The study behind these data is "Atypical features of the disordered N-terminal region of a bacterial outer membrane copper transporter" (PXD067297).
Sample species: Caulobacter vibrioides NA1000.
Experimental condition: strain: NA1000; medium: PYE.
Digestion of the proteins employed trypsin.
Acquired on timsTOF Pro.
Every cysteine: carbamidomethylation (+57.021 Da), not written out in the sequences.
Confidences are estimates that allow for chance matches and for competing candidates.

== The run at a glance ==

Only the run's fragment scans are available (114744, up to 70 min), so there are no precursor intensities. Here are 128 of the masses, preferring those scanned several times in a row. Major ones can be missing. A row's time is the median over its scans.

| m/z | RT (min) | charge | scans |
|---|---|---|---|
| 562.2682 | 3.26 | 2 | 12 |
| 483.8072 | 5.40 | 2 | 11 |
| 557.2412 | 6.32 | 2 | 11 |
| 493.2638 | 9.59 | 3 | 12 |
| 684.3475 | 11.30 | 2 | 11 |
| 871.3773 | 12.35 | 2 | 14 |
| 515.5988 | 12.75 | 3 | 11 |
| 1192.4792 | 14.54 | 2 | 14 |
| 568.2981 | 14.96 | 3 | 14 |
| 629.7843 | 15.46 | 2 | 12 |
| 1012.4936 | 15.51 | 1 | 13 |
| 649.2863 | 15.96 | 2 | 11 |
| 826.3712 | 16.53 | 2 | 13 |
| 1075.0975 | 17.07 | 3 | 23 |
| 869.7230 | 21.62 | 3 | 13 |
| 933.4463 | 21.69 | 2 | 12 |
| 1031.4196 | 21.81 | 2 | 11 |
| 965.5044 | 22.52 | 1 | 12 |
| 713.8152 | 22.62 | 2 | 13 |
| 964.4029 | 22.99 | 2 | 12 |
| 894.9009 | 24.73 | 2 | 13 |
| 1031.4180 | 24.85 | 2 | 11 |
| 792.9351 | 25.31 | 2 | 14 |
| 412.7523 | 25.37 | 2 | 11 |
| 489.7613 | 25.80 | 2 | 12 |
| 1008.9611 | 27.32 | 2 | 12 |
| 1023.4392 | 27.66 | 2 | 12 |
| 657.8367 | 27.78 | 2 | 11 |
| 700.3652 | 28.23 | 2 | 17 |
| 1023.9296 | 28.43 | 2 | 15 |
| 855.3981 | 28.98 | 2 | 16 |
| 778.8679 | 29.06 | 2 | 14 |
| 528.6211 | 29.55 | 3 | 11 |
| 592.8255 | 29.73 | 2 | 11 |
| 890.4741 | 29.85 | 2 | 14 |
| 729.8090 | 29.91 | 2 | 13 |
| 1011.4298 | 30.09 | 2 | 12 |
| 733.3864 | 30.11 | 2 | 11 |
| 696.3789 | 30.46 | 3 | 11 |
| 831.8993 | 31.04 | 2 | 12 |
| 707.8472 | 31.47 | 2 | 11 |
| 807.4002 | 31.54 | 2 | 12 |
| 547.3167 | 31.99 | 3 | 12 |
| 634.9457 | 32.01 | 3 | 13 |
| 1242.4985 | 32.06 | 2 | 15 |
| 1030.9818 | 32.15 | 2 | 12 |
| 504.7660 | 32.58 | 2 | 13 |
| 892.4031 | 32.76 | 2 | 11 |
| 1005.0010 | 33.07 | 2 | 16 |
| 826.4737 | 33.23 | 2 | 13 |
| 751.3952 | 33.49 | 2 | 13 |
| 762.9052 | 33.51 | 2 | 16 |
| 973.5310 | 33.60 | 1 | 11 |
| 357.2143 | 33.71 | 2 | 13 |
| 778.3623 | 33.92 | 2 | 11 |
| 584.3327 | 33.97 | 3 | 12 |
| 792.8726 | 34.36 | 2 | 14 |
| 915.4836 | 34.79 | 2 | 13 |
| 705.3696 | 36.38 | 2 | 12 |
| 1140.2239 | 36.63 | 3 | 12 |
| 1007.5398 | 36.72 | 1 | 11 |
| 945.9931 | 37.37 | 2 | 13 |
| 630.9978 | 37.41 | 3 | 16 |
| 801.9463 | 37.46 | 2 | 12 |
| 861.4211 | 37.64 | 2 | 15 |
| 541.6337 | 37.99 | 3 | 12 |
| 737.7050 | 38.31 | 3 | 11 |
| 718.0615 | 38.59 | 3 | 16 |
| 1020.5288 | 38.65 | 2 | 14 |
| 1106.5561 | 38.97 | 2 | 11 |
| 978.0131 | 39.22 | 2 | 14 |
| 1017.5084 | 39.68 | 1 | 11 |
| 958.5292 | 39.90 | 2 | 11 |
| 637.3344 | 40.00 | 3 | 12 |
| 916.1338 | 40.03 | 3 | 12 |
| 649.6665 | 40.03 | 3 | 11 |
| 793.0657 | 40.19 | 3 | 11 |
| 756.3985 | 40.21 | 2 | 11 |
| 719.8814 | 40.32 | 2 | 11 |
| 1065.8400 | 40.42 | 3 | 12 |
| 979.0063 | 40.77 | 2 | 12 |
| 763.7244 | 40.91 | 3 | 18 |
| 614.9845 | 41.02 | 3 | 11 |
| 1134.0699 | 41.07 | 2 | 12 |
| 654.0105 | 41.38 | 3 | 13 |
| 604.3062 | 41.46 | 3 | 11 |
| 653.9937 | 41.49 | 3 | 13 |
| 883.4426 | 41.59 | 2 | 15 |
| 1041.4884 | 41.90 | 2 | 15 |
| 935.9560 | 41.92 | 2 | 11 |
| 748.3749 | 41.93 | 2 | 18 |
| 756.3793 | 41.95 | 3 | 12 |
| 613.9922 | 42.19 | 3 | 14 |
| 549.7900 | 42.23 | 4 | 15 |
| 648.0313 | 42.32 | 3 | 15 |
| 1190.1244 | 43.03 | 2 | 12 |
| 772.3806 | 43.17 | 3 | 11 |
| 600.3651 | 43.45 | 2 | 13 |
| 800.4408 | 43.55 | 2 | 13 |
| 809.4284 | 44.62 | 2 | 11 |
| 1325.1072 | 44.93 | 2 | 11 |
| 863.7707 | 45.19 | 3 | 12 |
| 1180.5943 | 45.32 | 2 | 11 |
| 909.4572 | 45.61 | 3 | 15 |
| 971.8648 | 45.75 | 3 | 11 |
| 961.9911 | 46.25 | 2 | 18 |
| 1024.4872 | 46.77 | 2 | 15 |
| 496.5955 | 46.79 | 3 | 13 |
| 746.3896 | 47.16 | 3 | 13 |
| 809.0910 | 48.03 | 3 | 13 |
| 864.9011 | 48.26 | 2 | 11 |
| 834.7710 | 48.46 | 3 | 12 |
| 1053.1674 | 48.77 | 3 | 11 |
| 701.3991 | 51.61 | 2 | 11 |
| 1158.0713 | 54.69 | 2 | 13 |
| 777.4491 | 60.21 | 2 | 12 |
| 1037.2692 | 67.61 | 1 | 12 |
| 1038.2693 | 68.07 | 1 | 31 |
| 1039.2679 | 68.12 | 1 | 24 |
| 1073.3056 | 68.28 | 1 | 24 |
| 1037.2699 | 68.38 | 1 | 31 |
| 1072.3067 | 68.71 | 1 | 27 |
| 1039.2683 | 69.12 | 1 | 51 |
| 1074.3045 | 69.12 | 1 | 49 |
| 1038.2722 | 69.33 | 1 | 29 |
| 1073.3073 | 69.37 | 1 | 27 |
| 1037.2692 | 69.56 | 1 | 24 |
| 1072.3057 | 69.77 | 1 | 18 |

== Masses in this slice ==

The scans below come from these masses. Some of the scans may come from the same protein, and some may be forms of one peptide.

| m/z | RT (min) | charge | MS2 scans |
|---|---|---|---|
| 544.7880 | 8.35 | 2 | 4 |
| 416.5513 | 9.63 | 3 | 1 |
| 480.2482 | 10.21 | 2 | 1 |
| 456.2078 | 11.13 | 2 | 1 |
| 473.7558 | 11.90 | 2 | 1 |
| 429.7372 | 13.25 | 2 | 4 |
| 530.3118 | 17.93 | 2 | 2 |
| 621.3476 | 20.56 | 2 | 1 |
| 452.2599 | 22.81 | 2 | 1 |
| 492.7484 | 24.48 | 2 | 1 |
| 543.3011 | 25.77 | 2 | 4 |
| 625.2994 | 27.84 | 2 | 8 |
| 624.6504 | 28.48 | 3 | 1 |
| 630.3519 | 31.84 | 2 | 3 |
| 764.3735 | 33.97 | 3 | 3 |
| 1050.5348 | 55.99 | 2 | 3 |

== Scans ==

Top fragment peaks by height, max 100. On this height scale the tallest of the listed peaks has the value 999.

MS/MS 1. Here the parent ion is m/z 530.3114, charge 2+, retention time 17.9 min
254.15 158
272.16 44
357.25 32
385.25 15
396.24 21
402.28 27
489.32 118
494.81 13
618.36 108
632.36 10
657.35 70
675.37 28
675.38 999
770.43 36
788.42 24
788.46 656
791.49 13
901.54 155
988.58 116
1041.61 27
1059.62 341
Best hit: ASIIGESVKR [firm, 99%]
Protein: Arginine--tRNA ligase (argS, B8H4W0)
Ion assignments: 254.15 (b3-18) | 272.16 (b3) | 385.25 (b4) | 402.28 (y3) | 489.32 (y4) | 618.36 (y5) | 675.38 (y6) | 788.46 (y7) | 901.54 (y8) | 988.58 (y9) | 1059.62 (p)

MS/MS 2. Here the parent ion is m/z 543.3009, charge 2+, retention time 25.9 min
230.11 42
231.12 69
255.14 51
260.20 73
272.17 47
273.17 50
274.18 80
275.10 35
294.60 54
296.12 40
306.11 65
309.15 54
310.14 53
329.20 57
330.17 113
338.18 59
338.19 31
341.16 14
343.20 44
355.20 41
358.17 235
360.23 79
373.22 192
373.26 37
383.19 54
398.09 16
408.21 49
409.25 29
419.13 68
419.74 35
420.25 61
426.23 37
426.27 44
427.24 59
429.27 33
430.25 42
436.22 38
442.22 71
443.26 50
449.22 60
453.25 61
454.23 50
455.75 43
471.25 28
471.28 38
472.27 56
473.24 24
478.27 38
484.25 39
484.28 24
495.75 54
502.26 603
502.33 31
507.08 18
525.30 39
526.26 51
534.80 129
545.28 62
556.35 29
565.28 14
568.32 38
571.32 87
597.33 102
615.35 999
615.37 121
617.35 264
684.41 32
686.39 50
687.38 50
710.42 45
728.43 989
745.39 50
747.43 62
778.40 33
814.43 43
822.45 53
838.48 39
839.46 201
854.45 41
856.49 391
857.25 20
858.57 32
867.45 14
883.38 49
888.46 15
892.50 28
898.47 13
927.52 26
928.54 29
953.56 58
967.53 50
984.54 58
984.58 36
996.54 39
Best hit: TGAQLLETPR [firm, 99%]
Protein: Arginine--tRNA ligase (argS, B8H4W0)
Ion assignments: 230.11 (b3) | 255.14 (y2-17) | 272.17 (y2) | 330.17 (a4) | 355.20 (y3-18) | 358.17 (b4) | 373.22 (y3) | 419.74 (y7-18^2+) | 426.27 (int. AQLL) | 443.26 (a5) | 453.25 (b5-18) | 454.23 (b5-17) | 455.75 (y8-17^2+) | 471.25 (b5) | 484.25 (y4-18) | 484.28 (int. QLLE) | 502.26 (y4) | 534.80 (p-17^2+) | 597.33 (y5-18) | 615.35 (y5) | 710.42 (y6-18) | 728.43 (y6) | 814.43 (b8) | 838.48 (y7-18) | 839.46 (y7-17) | 856.49 (y7) | 927.52 (y8) | 967.53 (y9-17) | 984.54 (y9)

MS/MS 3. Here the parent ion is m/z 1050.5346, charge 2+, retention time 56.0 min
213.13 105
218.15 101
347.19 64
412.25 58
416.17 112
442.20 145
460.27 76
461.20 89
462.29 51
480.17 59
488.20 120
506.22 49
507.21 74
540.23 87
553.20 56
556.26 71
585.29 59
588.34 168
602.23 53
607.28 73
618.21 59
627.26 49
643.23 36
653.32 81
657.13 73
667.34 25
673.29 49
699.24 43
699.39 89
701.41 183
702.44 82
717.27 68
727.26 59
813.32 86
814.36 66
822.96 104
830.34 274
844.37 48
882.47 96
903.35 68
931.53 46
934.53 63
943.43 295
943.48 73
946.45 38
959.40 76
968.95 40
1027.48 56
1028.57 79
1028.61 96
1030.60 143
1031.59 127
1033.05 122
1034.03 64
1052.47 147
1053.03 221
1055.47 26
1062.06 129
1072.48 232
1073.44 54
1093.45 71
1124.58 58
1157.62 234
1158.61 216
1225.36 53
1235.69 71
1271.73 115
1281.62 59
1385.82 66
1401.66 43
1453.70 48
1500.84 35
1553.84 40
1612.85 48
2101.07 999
Best hit: GESDVNDLIEPMVLQLEAK [firm, 99%]
Protein: Arginine--tRNA ligase (argS, B8H4W0)
Ion assignments: 218.15 (y2) | 347.19 (y3) | 416.17 (int. SDVN) | 460.27 (y4) | 488.20 (b5) | 588.34 (y5) | 701.41 (y6) | 717.27 (b7) | 813.32 (b8-17) | 830.34 (b8) | 931.53 (y8) | 943.43 (b9) | 1028.57 (y9) | 1055.47 (b10-17) | 1072.48 (b10) | 1157.62 (y10) | 1612.85 (y14)

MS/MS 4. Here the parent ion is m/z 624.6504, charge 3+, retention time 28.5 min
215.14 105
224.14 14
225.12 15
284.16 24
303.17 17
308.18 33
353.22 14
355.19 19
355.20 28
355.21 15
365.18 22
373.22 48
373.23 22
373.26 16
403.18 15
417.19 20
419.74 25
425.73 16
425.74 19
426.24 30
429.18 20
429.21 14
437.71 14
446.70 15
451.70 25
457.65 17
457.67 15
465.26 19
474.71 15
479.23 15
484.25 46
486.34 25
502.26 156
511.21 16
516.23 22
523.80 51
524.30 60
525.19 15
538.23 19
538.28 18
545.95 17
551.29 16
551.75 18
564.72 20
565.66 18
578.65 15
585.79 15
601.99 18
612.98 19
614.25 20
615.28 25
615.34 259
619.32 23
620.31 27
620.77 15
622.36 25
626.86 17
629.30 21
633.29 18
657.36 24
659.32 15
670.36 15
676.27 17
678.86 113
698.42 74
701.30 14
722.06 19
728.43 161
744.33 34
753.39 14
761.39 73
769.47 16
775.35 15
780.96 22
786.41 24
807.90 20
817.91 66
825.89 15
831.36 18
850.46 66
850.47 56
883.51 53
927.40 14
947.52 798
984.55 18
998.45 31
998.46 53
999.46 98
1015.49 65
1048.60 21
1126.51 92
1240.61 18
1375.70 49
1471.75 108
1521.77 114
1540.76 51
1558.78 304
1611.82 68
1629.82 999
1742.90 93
Relative to scan 2, the neutral mass is about 786.34 Da heavier. Shared peaks include scan 2's y3, y4, y5, y6 and y9.
Best hit: EIASDDRTGAQLLETPR [firm, 99%]
Protein: Arginine--tRNA ligase (argS, B8H4W0)
Ion assignments: 215.14 (a2) | 225.12 (b2-18) | 308.18 (y5^2+) | 355.21 (y3-18) | 373.22 (y3) | 419.74 (y7-18^2+) | 484.25 (y4-18) | 502.26 (y4) | 516.23 (b5) | 615.34 (y5) | 620.31 (b12-18^2+) | 629.30 (b12^2+) | 670.36 (y12-17^2+) | 678.86 (y12^2+) | 728.43 (y6) | 984.55 (y9) | 998.45 (b10-18) | 1126.51 (b11-18) | 1471.75 (y13) | 1540.76 (y14-18) | 1558.78 (y14) | 1611.82 (y15-18) | 1629.82 (y15) | 1742.90 (y16)

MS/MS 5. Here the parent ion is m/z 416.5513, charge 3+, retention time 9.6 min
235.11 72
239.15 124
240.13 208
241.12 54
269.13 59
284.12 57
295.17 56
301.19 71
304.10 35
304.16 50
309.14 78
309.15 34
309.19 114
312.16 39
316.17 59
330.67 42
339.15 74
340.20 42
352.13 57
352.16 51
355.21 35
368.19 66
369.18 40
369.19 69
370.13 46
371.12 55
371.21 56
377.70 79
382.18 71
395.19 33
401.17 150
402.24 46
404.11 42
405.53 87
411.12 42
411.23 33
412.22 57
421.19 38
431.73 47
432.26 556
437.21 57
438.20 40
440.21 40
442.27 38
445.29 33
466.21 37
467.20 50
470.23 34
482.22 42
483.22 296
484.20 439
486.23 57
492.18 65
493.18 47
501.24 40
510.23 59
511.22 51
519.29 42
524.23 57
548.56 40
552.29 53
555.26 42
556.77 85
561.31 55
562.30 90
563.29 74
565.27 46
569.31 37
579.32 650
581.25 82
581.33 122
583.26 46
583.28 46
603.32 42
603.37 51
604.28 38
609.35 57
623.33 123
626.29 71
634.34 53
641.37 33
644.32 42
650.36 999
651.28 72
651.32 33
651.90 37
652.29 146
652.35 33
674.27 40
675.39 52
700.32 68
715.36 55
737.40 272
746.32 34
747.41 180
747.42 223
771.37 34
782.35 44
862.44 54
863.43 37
Best hit: QKEDPAFKER [firm, 99%]
Protein: Arginine--tRNA ligase (argS, B8H4W0)
Ion assignments: 239.15 (b2-18) | 240.13 (b2-17) | 304.16 (y2) | 316.17 (int. PAF) | 368.19 (b3-18) | 369.18 (b3-17) | 431.73 (y7^2+) | 432.26 (y3) | 483.22 (b4-18) | 484.20 (b4-17) | 562.30 (y4-17) | 579.32 (y4) | 650.36 (y5) | 652.29 (b6-17) | 747.42 (y6) | 862.44 (y7)

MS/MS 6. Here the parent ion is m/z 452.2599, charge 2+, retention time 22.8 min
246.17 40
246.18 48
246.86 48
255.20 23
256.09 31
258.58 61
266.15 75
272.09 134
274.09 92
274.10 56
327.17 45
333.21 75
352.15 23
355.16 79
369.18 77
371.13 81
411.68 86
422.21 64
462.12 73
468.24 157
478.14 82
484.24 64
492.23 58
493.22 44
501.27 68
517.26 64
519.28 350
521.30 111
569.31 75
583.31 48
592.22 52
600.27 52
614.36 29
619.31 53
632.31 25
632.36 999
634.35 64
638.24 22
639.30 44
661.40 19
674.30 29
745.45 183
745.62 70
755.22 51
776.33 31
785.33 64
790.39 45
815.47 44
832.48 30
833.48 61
Relative to scan 1, the neutral mass is about 156.10 Da lighter. Shifted by that mass: that scan's y3 to 246.18 (y2 here), y4 to 333.21 (y3 here), y6 to 519.28 (y5 here), y7 to 632.36 (y6 here), y8 to 745.45 (y7 here).
Best hit: ASIIGESVK [firm, 99%]
Protein: Arginine--tRNA ligase (argS, B8H4W0)
Ion assignments: 246.18 (y2) | 256.09 (int. GES-18) | 274.10 (int. GES) | 333.21 (y3) | 501.27 (y5-18) | 519.28 (y5) | 614.36 (y6-18) | 632.36 (y6) | 745.45 (y7) | 832.48 (y8)

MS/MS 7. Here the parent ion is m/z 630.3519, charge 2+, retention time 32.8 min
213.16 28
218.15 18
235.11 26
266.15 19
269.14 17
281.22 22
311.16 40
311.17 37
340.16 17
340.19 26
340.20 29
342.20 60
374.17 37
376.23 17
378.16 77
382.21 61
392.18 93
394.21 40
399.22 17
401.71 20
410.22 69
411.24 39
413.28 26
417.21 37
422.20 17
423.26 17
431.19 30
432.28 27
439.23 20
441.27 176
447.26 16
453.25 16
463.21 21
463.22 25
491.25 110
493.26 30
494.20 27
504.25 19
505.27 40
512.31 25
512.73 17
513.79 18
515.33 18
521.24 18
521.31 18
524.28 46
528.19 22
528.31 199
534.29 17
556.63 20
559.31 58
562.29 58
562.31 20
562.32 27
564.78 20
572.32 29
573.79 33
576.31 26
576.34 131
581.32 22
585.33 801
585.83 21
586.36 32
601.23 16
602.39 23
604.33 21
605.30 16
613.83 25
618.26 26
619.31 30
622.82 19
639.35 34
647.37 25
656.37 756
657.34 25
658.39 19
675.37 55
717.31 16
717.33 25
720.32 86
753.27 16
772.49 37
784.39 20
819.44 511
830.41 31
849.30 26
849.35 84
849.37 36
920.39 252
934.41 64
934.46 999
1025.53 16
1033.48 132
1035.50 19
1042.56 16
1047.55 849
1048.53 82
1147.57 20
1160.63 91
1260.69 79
Best hit: VLIDYAGPNVAK [firm, 99%]
Protein: Arginine--tRNA ligase (argS, B8H4W0)
Ion assignments: 213.16 (b2) | 218.15 (y2) | 311.17 (int. PNV) | 340.16 (int. AGPN) | 342.20 (int. LID) | 382.21 (int. PNVA) | 392.18 (int. IDY) | 401.71 (y8-17^2+) | 410.22 (y8^2+) | 423.26 (b4-18) | 441.27 (b4) | 505.27 (int. LIDY) | 524.28 (y10^2+) | 528.31 (y5) | 576.34 (a5) | 585.33 (y6) | 604.33 (b5) | 639.35 (y7-17) | 647.37 (a6) | 656.37 (y7) | 675.37 (b6) | 819.44 (y8) | 934.46 (y9) | 1025.53 (b10-17) | 1042.56 (b10) | 1047.55 (y10) | 1160.63 (y11)

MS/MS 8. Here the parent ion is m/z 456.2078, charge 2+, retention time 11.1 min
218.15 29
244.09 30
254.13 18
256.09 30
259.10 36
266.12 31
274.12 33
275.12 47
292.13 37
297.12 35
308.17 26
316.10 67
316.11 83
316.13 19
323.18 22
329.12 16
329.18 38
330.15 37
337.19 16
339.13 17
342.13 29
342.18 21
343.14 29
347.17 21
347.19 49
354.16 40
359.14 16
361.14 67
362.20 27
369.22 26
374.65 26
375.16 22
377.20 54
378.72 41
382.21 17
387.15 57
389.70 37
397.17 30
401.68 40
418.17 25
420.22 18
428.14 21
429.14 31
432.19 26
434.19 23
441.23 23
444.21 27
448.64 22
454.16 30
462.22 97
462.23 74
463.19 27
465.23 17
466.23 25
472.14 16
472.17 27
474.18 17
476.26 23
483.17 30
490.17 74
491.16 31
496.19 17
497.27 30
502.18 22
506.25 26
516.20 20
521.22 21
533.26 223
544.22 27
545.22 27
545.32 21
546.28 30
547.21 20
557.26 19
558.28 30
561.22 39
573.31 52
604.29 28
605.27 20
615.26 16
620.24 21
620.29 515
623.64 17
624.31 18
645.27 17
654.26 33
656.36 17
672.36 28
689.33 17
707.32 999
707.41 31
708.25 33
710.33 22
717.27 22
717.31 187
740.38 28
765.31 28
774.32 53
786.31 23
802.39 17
Best hit: GFSSADEAK [firm, 99%]
Protein: Arginine--tRNA ligase (argS, B8H4W0)
Ion assignments: 218.15 (y2) | 274.12 (b3-18) | 292.13 (b3) | 316.11 (int. ADE) | 329.18 (y3-18) | 347.19 (y3) | 354.16 (y7^2+) | 387.15 (int. ADEA) | 432.19 (b5-18) | 444.21 (y4-18) | 462.22 (y4) | 533.26 (y5) | 547.21 (b6-18) | 620.29 (y6) | 707.32 (y7) | 765.31 (b8)

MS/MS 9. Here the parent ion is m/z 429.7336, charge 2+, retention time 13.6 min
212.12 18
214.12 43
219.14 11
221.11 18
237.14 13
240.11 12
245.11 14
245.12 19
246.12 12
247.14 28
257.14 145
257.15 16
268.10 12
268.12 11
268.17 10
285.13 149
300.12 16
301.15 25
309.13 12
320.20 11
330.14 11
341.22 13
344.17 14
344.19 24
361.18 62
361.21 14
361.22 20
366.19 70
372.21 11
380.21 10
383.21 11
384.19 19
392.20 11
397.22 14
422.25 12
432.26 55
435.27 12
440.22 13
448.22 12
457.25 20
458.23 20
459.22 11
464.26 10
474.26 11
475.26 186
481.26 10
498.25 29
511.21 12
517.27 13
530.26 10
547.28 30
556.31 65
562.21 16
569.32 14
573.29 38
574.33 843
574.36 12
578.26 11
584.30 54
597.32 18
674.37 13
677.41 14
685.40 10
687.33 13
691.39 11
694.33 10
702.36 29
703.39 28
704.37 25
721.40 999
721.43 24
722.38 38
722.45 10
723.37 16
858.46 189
Best hit: HFVNVSR [firm, 99%]
Protein: Arginine--tRNA ligase (argS, B8H4W0)
Ion assignments: 214.12 (int. VN) | 245.12 (y2-17) | 257.14 (a2) | 285.13 (b2) | 301.15 (int. NVS) | 344.19 (y3-17) | 361.21 (y6^2+) | 361.22 (y3) | 366.19 (b3-18) | 457.25 (y4-18) | 458.23 (y4-17) | 475.26 (y4) | 498.25 (b4) | 556.31 (y5-18) | 569.32 (a5) | 574.33 (y5) | 597.32 (b5) | 703.39 (y6-18) | 704.37 (y6-17) | 721.40 (y6) | 858.46 (p)

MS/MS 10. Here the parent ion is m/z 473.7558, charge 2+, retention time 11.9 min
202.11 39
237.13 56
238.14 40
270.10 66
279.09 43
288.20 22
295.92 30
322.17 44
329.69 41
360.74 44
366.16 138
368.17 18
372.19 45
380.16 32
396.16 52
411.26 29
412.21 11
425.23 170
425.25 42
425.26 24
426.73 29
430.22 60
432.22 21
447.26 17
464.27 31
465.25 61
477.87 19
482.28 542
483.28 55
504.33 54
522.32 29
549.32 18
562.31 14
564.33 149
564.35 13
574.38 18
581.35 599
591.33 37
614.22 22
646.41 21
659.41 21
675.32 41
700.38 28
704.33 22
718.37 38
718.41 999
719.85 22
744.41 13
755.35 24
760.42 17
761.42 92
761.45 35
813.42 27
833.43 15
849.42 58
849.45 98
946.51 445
Best hit: PMHVGHLR [firm, 99%]
Protein: Arginine--tRNA ligase (argS, B8H4W0)
Ion assignments: 366.16 (b3) | 368.17 (int. MHV) | 425.23 (y7^2+) | 425.26 (y3) | 464.27 (y4-18) | 465.25 (p-17^2+) | 482.28 (y4) | 564.33 (y5-17) | 581.35 (y5) | 718.41 (y6) | 849.45 (y7) | 946.51 (p)

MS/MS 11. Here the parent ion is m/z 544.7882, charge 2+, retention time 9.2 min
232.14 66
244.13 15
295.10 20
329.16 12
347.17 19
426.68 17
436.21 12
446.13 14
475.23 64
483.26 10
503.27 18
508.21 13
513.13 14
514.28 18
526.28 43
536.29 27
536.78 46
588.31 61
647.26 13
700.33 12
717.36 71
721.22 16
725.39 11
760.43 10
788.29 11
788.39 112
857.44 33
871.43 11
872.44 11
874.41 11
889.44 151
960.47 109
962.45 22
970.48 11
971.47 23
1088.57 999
Best hit: KATAELQN(deam)GR [good, 95%]
Protein: Arginine--tRNA ligase (argS, B8H4W0)
Ion assignments: 232.14 (y2) | 329.16 (y3-18) | 347.17 (y3) | 436.21 (y8-18^2+) | 475.23 (y4) | 483.26 (b5-18) | 588.31 (y5) | 700.33 (y6-17) | 717.36 (y6) | 725.39 (b7-17) | 788.39 (y7) | 857.44 (b8) | 871.43 (y8-18) | 872.44 (y8-18 M+1) | 889.44 (y8) | 960.47 (y9) | 1088.57 (p)

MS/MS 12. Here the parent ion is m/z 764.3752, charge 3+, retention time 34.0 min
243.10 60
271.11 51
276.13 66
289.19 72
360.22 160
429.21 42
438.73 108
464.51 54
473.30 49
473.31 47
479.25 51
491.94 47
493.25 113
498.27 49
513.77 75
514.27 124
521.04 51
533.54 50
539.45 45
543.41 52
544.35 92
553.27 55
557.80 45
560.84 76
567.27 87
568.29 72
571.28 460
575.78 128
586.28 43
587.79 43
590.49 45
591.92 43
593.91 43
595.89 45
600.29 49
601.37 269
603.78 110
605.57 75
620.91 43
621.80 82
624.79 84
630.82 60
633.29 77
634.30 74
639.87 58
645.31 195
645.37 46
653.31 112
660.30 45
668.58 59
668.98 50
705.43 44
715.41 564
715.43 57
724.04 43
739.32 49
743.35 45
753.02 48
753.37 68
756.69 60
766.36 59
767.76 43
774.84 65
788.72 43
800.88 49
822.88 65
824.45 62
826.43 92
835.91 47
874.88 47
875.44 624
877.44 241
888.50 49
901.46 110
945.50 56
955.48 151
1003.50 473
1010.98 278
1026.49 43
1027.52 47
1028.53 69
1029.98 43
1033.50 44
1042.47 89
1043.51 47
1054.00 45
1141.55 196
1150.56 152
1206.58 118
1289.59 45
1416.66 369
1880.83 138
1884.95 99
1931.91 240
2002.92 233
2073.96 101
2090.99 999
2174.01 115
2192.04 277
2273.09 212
Best hit: VTASDRPDLADFQCNGALAAAK [firm, 99%]
Protein: Arginine--tRNA ligase (argS, B8H4W0)
Ion assignments: 276.13 (int. FQ) | 289.19 (y3) | 360.22 (y4) | 473.31 (y5) | 513.77 (b10^2+) | 544.35 (y6) | 567.27 (y11-17^2+) | 571.28 (b11^2+) | 575.78 (y11^2+) | 601.37 (y7) | 624.79 (y12-17^2+) | 660.30 (y13-17^2+) | 715.41 (y8) | 822.88 (y16-17^2+) | 875.44 (y9) | 955.48 (b9) | 1003.50 (y10) | 1141.55 (b11) | 1150.56 (y11) | 1416.66 (b13) | 1931.91 (b18) | 2002.92 (b19) | 2073.96 (b20) | 2090.99 (y20) | 2174.01 (y21-18) | 2192.04 (y21)

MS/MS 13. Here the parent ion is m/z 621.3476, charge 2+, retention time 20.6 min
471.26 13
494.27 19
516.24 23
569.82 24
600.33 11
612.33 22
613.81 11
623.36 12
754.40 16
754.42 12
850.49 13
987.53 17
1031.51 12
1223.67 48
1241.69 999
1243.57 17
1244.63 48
Best hit: TGAQLLETPRR [tentative, 60%]
Protein: Arginine--tRNA ligase (argS, B8H4W0), if the peptide is right
Ion assignments: 471.26 (b5) | 612.33 (p-18^2+) | 754.42 (y6-17) | 1241.69 (p)

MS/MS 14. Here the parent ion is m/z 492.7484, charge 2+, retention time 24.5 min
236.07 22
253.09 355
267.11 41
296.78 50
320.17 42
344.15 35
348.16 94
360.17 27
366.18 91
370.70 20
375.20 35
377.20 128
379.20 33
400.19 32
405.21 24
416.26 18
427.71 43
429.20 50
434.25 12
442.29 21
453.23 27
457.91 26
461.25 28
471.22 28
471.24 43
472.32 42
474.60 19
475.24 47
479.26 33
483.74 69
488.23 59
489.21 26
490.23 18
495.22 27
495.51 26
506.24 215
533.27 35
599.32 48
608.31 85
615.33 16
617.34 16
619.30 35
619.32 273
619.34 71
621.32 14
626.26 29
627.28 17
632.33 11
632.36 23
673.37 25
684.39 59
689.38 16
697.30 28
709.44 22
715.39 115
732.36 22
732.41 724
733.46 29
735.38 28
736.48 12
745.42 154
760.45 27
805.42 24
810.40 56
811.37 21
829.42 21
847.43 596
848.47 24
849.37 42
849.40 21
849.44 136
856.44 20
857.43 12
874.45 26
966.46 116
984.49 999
Best hit: HDLIEMAR [firm, 99%]
Protein: Arginine--tRNA ligase (argS, B8H4W0)
Ion assignments: 253.09 (b2) | 348.16 (b3-18) | 360.17 (y3-17) | 366.18 (b3) | 377.20 (y3) | 461.25 (b4-18) | 471.24 (int. DLIE) | 479.26 (b4) | 483.74 (p-18^2+) | 488.23 (y4-18) | 489.21 (y4-17) | 506.24 (y4) | 608.31 (b5) | 619.32 (y5) | 715.39 (y6-17) | 732.41 (y6) | 810.40 (b7) | 829.42 (y7-18) | 847.43 (y7) | 984.49 (p)

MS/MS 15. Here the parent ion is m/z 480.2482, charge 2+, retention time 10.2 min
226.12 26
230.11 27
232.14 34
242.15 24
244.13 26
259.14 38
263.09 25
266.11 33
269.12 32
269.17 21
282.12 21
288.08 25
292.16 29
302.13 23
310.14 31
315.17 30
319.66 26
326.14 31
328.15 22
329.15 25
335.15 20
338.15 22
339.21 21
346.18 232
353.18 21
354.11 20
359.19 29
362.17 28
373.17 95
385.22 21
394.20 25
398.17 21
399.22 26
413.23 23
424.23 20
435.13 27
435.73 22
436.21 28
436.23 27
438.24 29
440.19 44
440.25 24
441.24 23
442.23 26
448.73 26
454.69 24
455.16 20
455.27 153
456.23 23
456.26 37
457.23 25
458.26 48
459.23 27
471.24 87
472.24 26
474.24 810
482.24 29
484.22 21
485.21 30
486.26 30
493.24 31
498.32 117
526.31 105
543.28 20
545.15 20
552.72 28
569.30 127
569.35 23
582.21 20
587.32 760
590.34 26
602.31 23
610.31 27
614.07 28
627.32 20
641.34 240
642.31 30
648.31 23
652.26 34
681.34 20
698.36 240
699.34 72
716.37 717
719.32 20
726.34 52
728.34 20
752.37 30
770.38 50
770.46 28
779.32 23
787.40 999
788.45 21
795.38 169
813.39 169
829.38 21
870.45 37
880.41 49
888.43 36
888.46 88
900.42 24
Best hit: ATAELQNGR [firm, 99%]
Protein: Arginine--tRNA ligase (argS, B8H4W0)
Ion assignments: 226.12 (b3-18) | 242.15 (int. LQ) | 244.13 (b3) | 302.13 (int. TAE) | 346.18 (y3) | 373.17 (b4) | 394.20 (y7^2+) | 435.73 (y8-18^2+) | 436.21 (y8-17^2+) | 456.23 (y4-18) | 458.26 (a5) | 471.24 (p-18^2+) | 474.24 (y4) | 486.26 (b5) | 587.32 (y5) | 698.36 (y6-18) | 699.34 (y6-17) | 716.37 (y6) | 770.38 (y7-17) | 787.40 (y7) | 870.45 (y8-18) | 888.46 (y8)

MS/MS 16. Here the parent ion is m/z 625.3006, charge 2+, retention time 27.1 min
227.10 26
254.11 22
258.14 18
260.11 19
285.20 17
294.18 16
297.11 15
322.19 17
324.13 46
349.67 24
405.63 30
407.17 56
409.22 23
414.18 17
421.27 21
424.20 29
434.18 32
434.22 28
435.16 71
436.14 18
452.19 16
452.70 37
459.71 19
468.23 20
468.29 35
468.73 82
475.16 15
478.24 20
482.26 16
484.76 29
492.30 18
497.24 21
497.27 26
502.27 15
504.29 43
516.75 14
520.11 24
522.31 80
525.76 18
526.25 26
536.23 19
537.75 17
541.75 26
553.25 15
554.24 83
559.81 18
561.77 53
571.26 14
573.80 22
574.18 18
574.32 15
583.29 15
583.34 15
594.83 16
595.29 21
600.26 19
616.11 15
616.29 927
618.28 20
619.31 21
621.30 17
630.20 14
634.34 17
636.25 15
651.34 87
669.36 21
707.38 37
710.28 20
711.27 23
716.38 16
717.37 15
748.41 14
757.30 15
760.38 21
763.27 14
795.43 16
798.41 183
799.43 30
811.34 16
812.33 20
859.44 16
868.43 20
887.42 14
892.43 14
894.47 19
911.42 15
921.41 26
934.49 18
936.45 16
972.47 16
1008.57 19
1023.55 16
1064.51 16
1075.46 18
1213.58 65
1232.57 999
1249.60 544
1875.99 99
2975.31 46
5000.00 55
Best hit: QADHFETVFR [firm, 99%]
Protein: Arginine--tRNA ligase (argS, B8H4W0)
Ion assignments: 297.11 (b3-18) | 322.19 (y2) | 324.13 (int. ADH) | 414.18 (int. HFE) | 434.18 (b4-18) | 435.16 (b4-17) | 452.19 (b4) | 468.23 (y7^2+) | 504.29 (y4-18) | 516.75 (y8-18^2+) | 522.31 (y4) | 525.76 (y8^2+) | 616.29 (p-18^2+) | 651.34 (y5) | 710.28 (b6-18) | 711.27 (b6-17) | 798.41 (y6) | 811.34 (b7-18) | 812.33 (b7-17) | 1249.60 (p)

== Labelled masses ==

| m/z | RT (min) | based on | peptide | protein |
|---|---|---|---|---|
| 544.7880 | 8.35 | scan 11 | KATAELQN(deam)GR | argS |
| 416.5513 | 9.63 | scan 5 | QKEDPAFKER | argS |
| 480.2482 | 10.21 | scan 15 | ATAELQNGR | argS |
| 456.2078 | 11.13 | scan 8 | GFSSADEAK | argS |
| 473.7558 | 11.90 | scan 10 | PMHVGHLR | argS |
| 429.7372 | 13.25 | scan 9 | HFVNVSR | argS |
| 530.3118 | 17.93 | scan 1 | ASIIGESVKR | argS |
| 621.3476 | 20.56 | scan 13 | TGAQLLETPRR (uncertain) | argS, if the peptide is right |
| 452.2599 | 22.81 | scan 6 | ASIIGESVK | argS |
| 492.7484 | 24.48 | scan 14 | HDLIEMAR | argS |
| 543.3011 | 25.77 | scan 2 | TGAQLLETPR | argS |
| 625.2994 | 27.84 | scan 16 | QADHFETVFR | argS |
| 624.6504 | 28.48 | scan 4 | EIASDDRTGAQLLETPR | argS |
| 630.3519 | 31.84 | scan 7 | VLIDYAGPNVAK | argS |
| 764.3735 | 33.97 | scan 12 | VTASDRPDLADFQCNGALAAAK | argS |
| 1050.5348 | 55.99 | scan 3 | GESDVNDLIEPMVLQLEAK | argS |

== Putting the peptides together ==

- Scans 1, 2, 3, 4, 5, 6, 7, 8, 9, 10, 11, 12, 14, 15 and 16: 15 peptides of Arginine--tRNA ligase (argS, B8H4W0). These scans cover residues 28-49, 98-114, 116-145, 194-202, 227-236, 239-248, 257-263, 282-300, 365-374 and 414-421 of its 600 residues. Scan 13 may belong here too.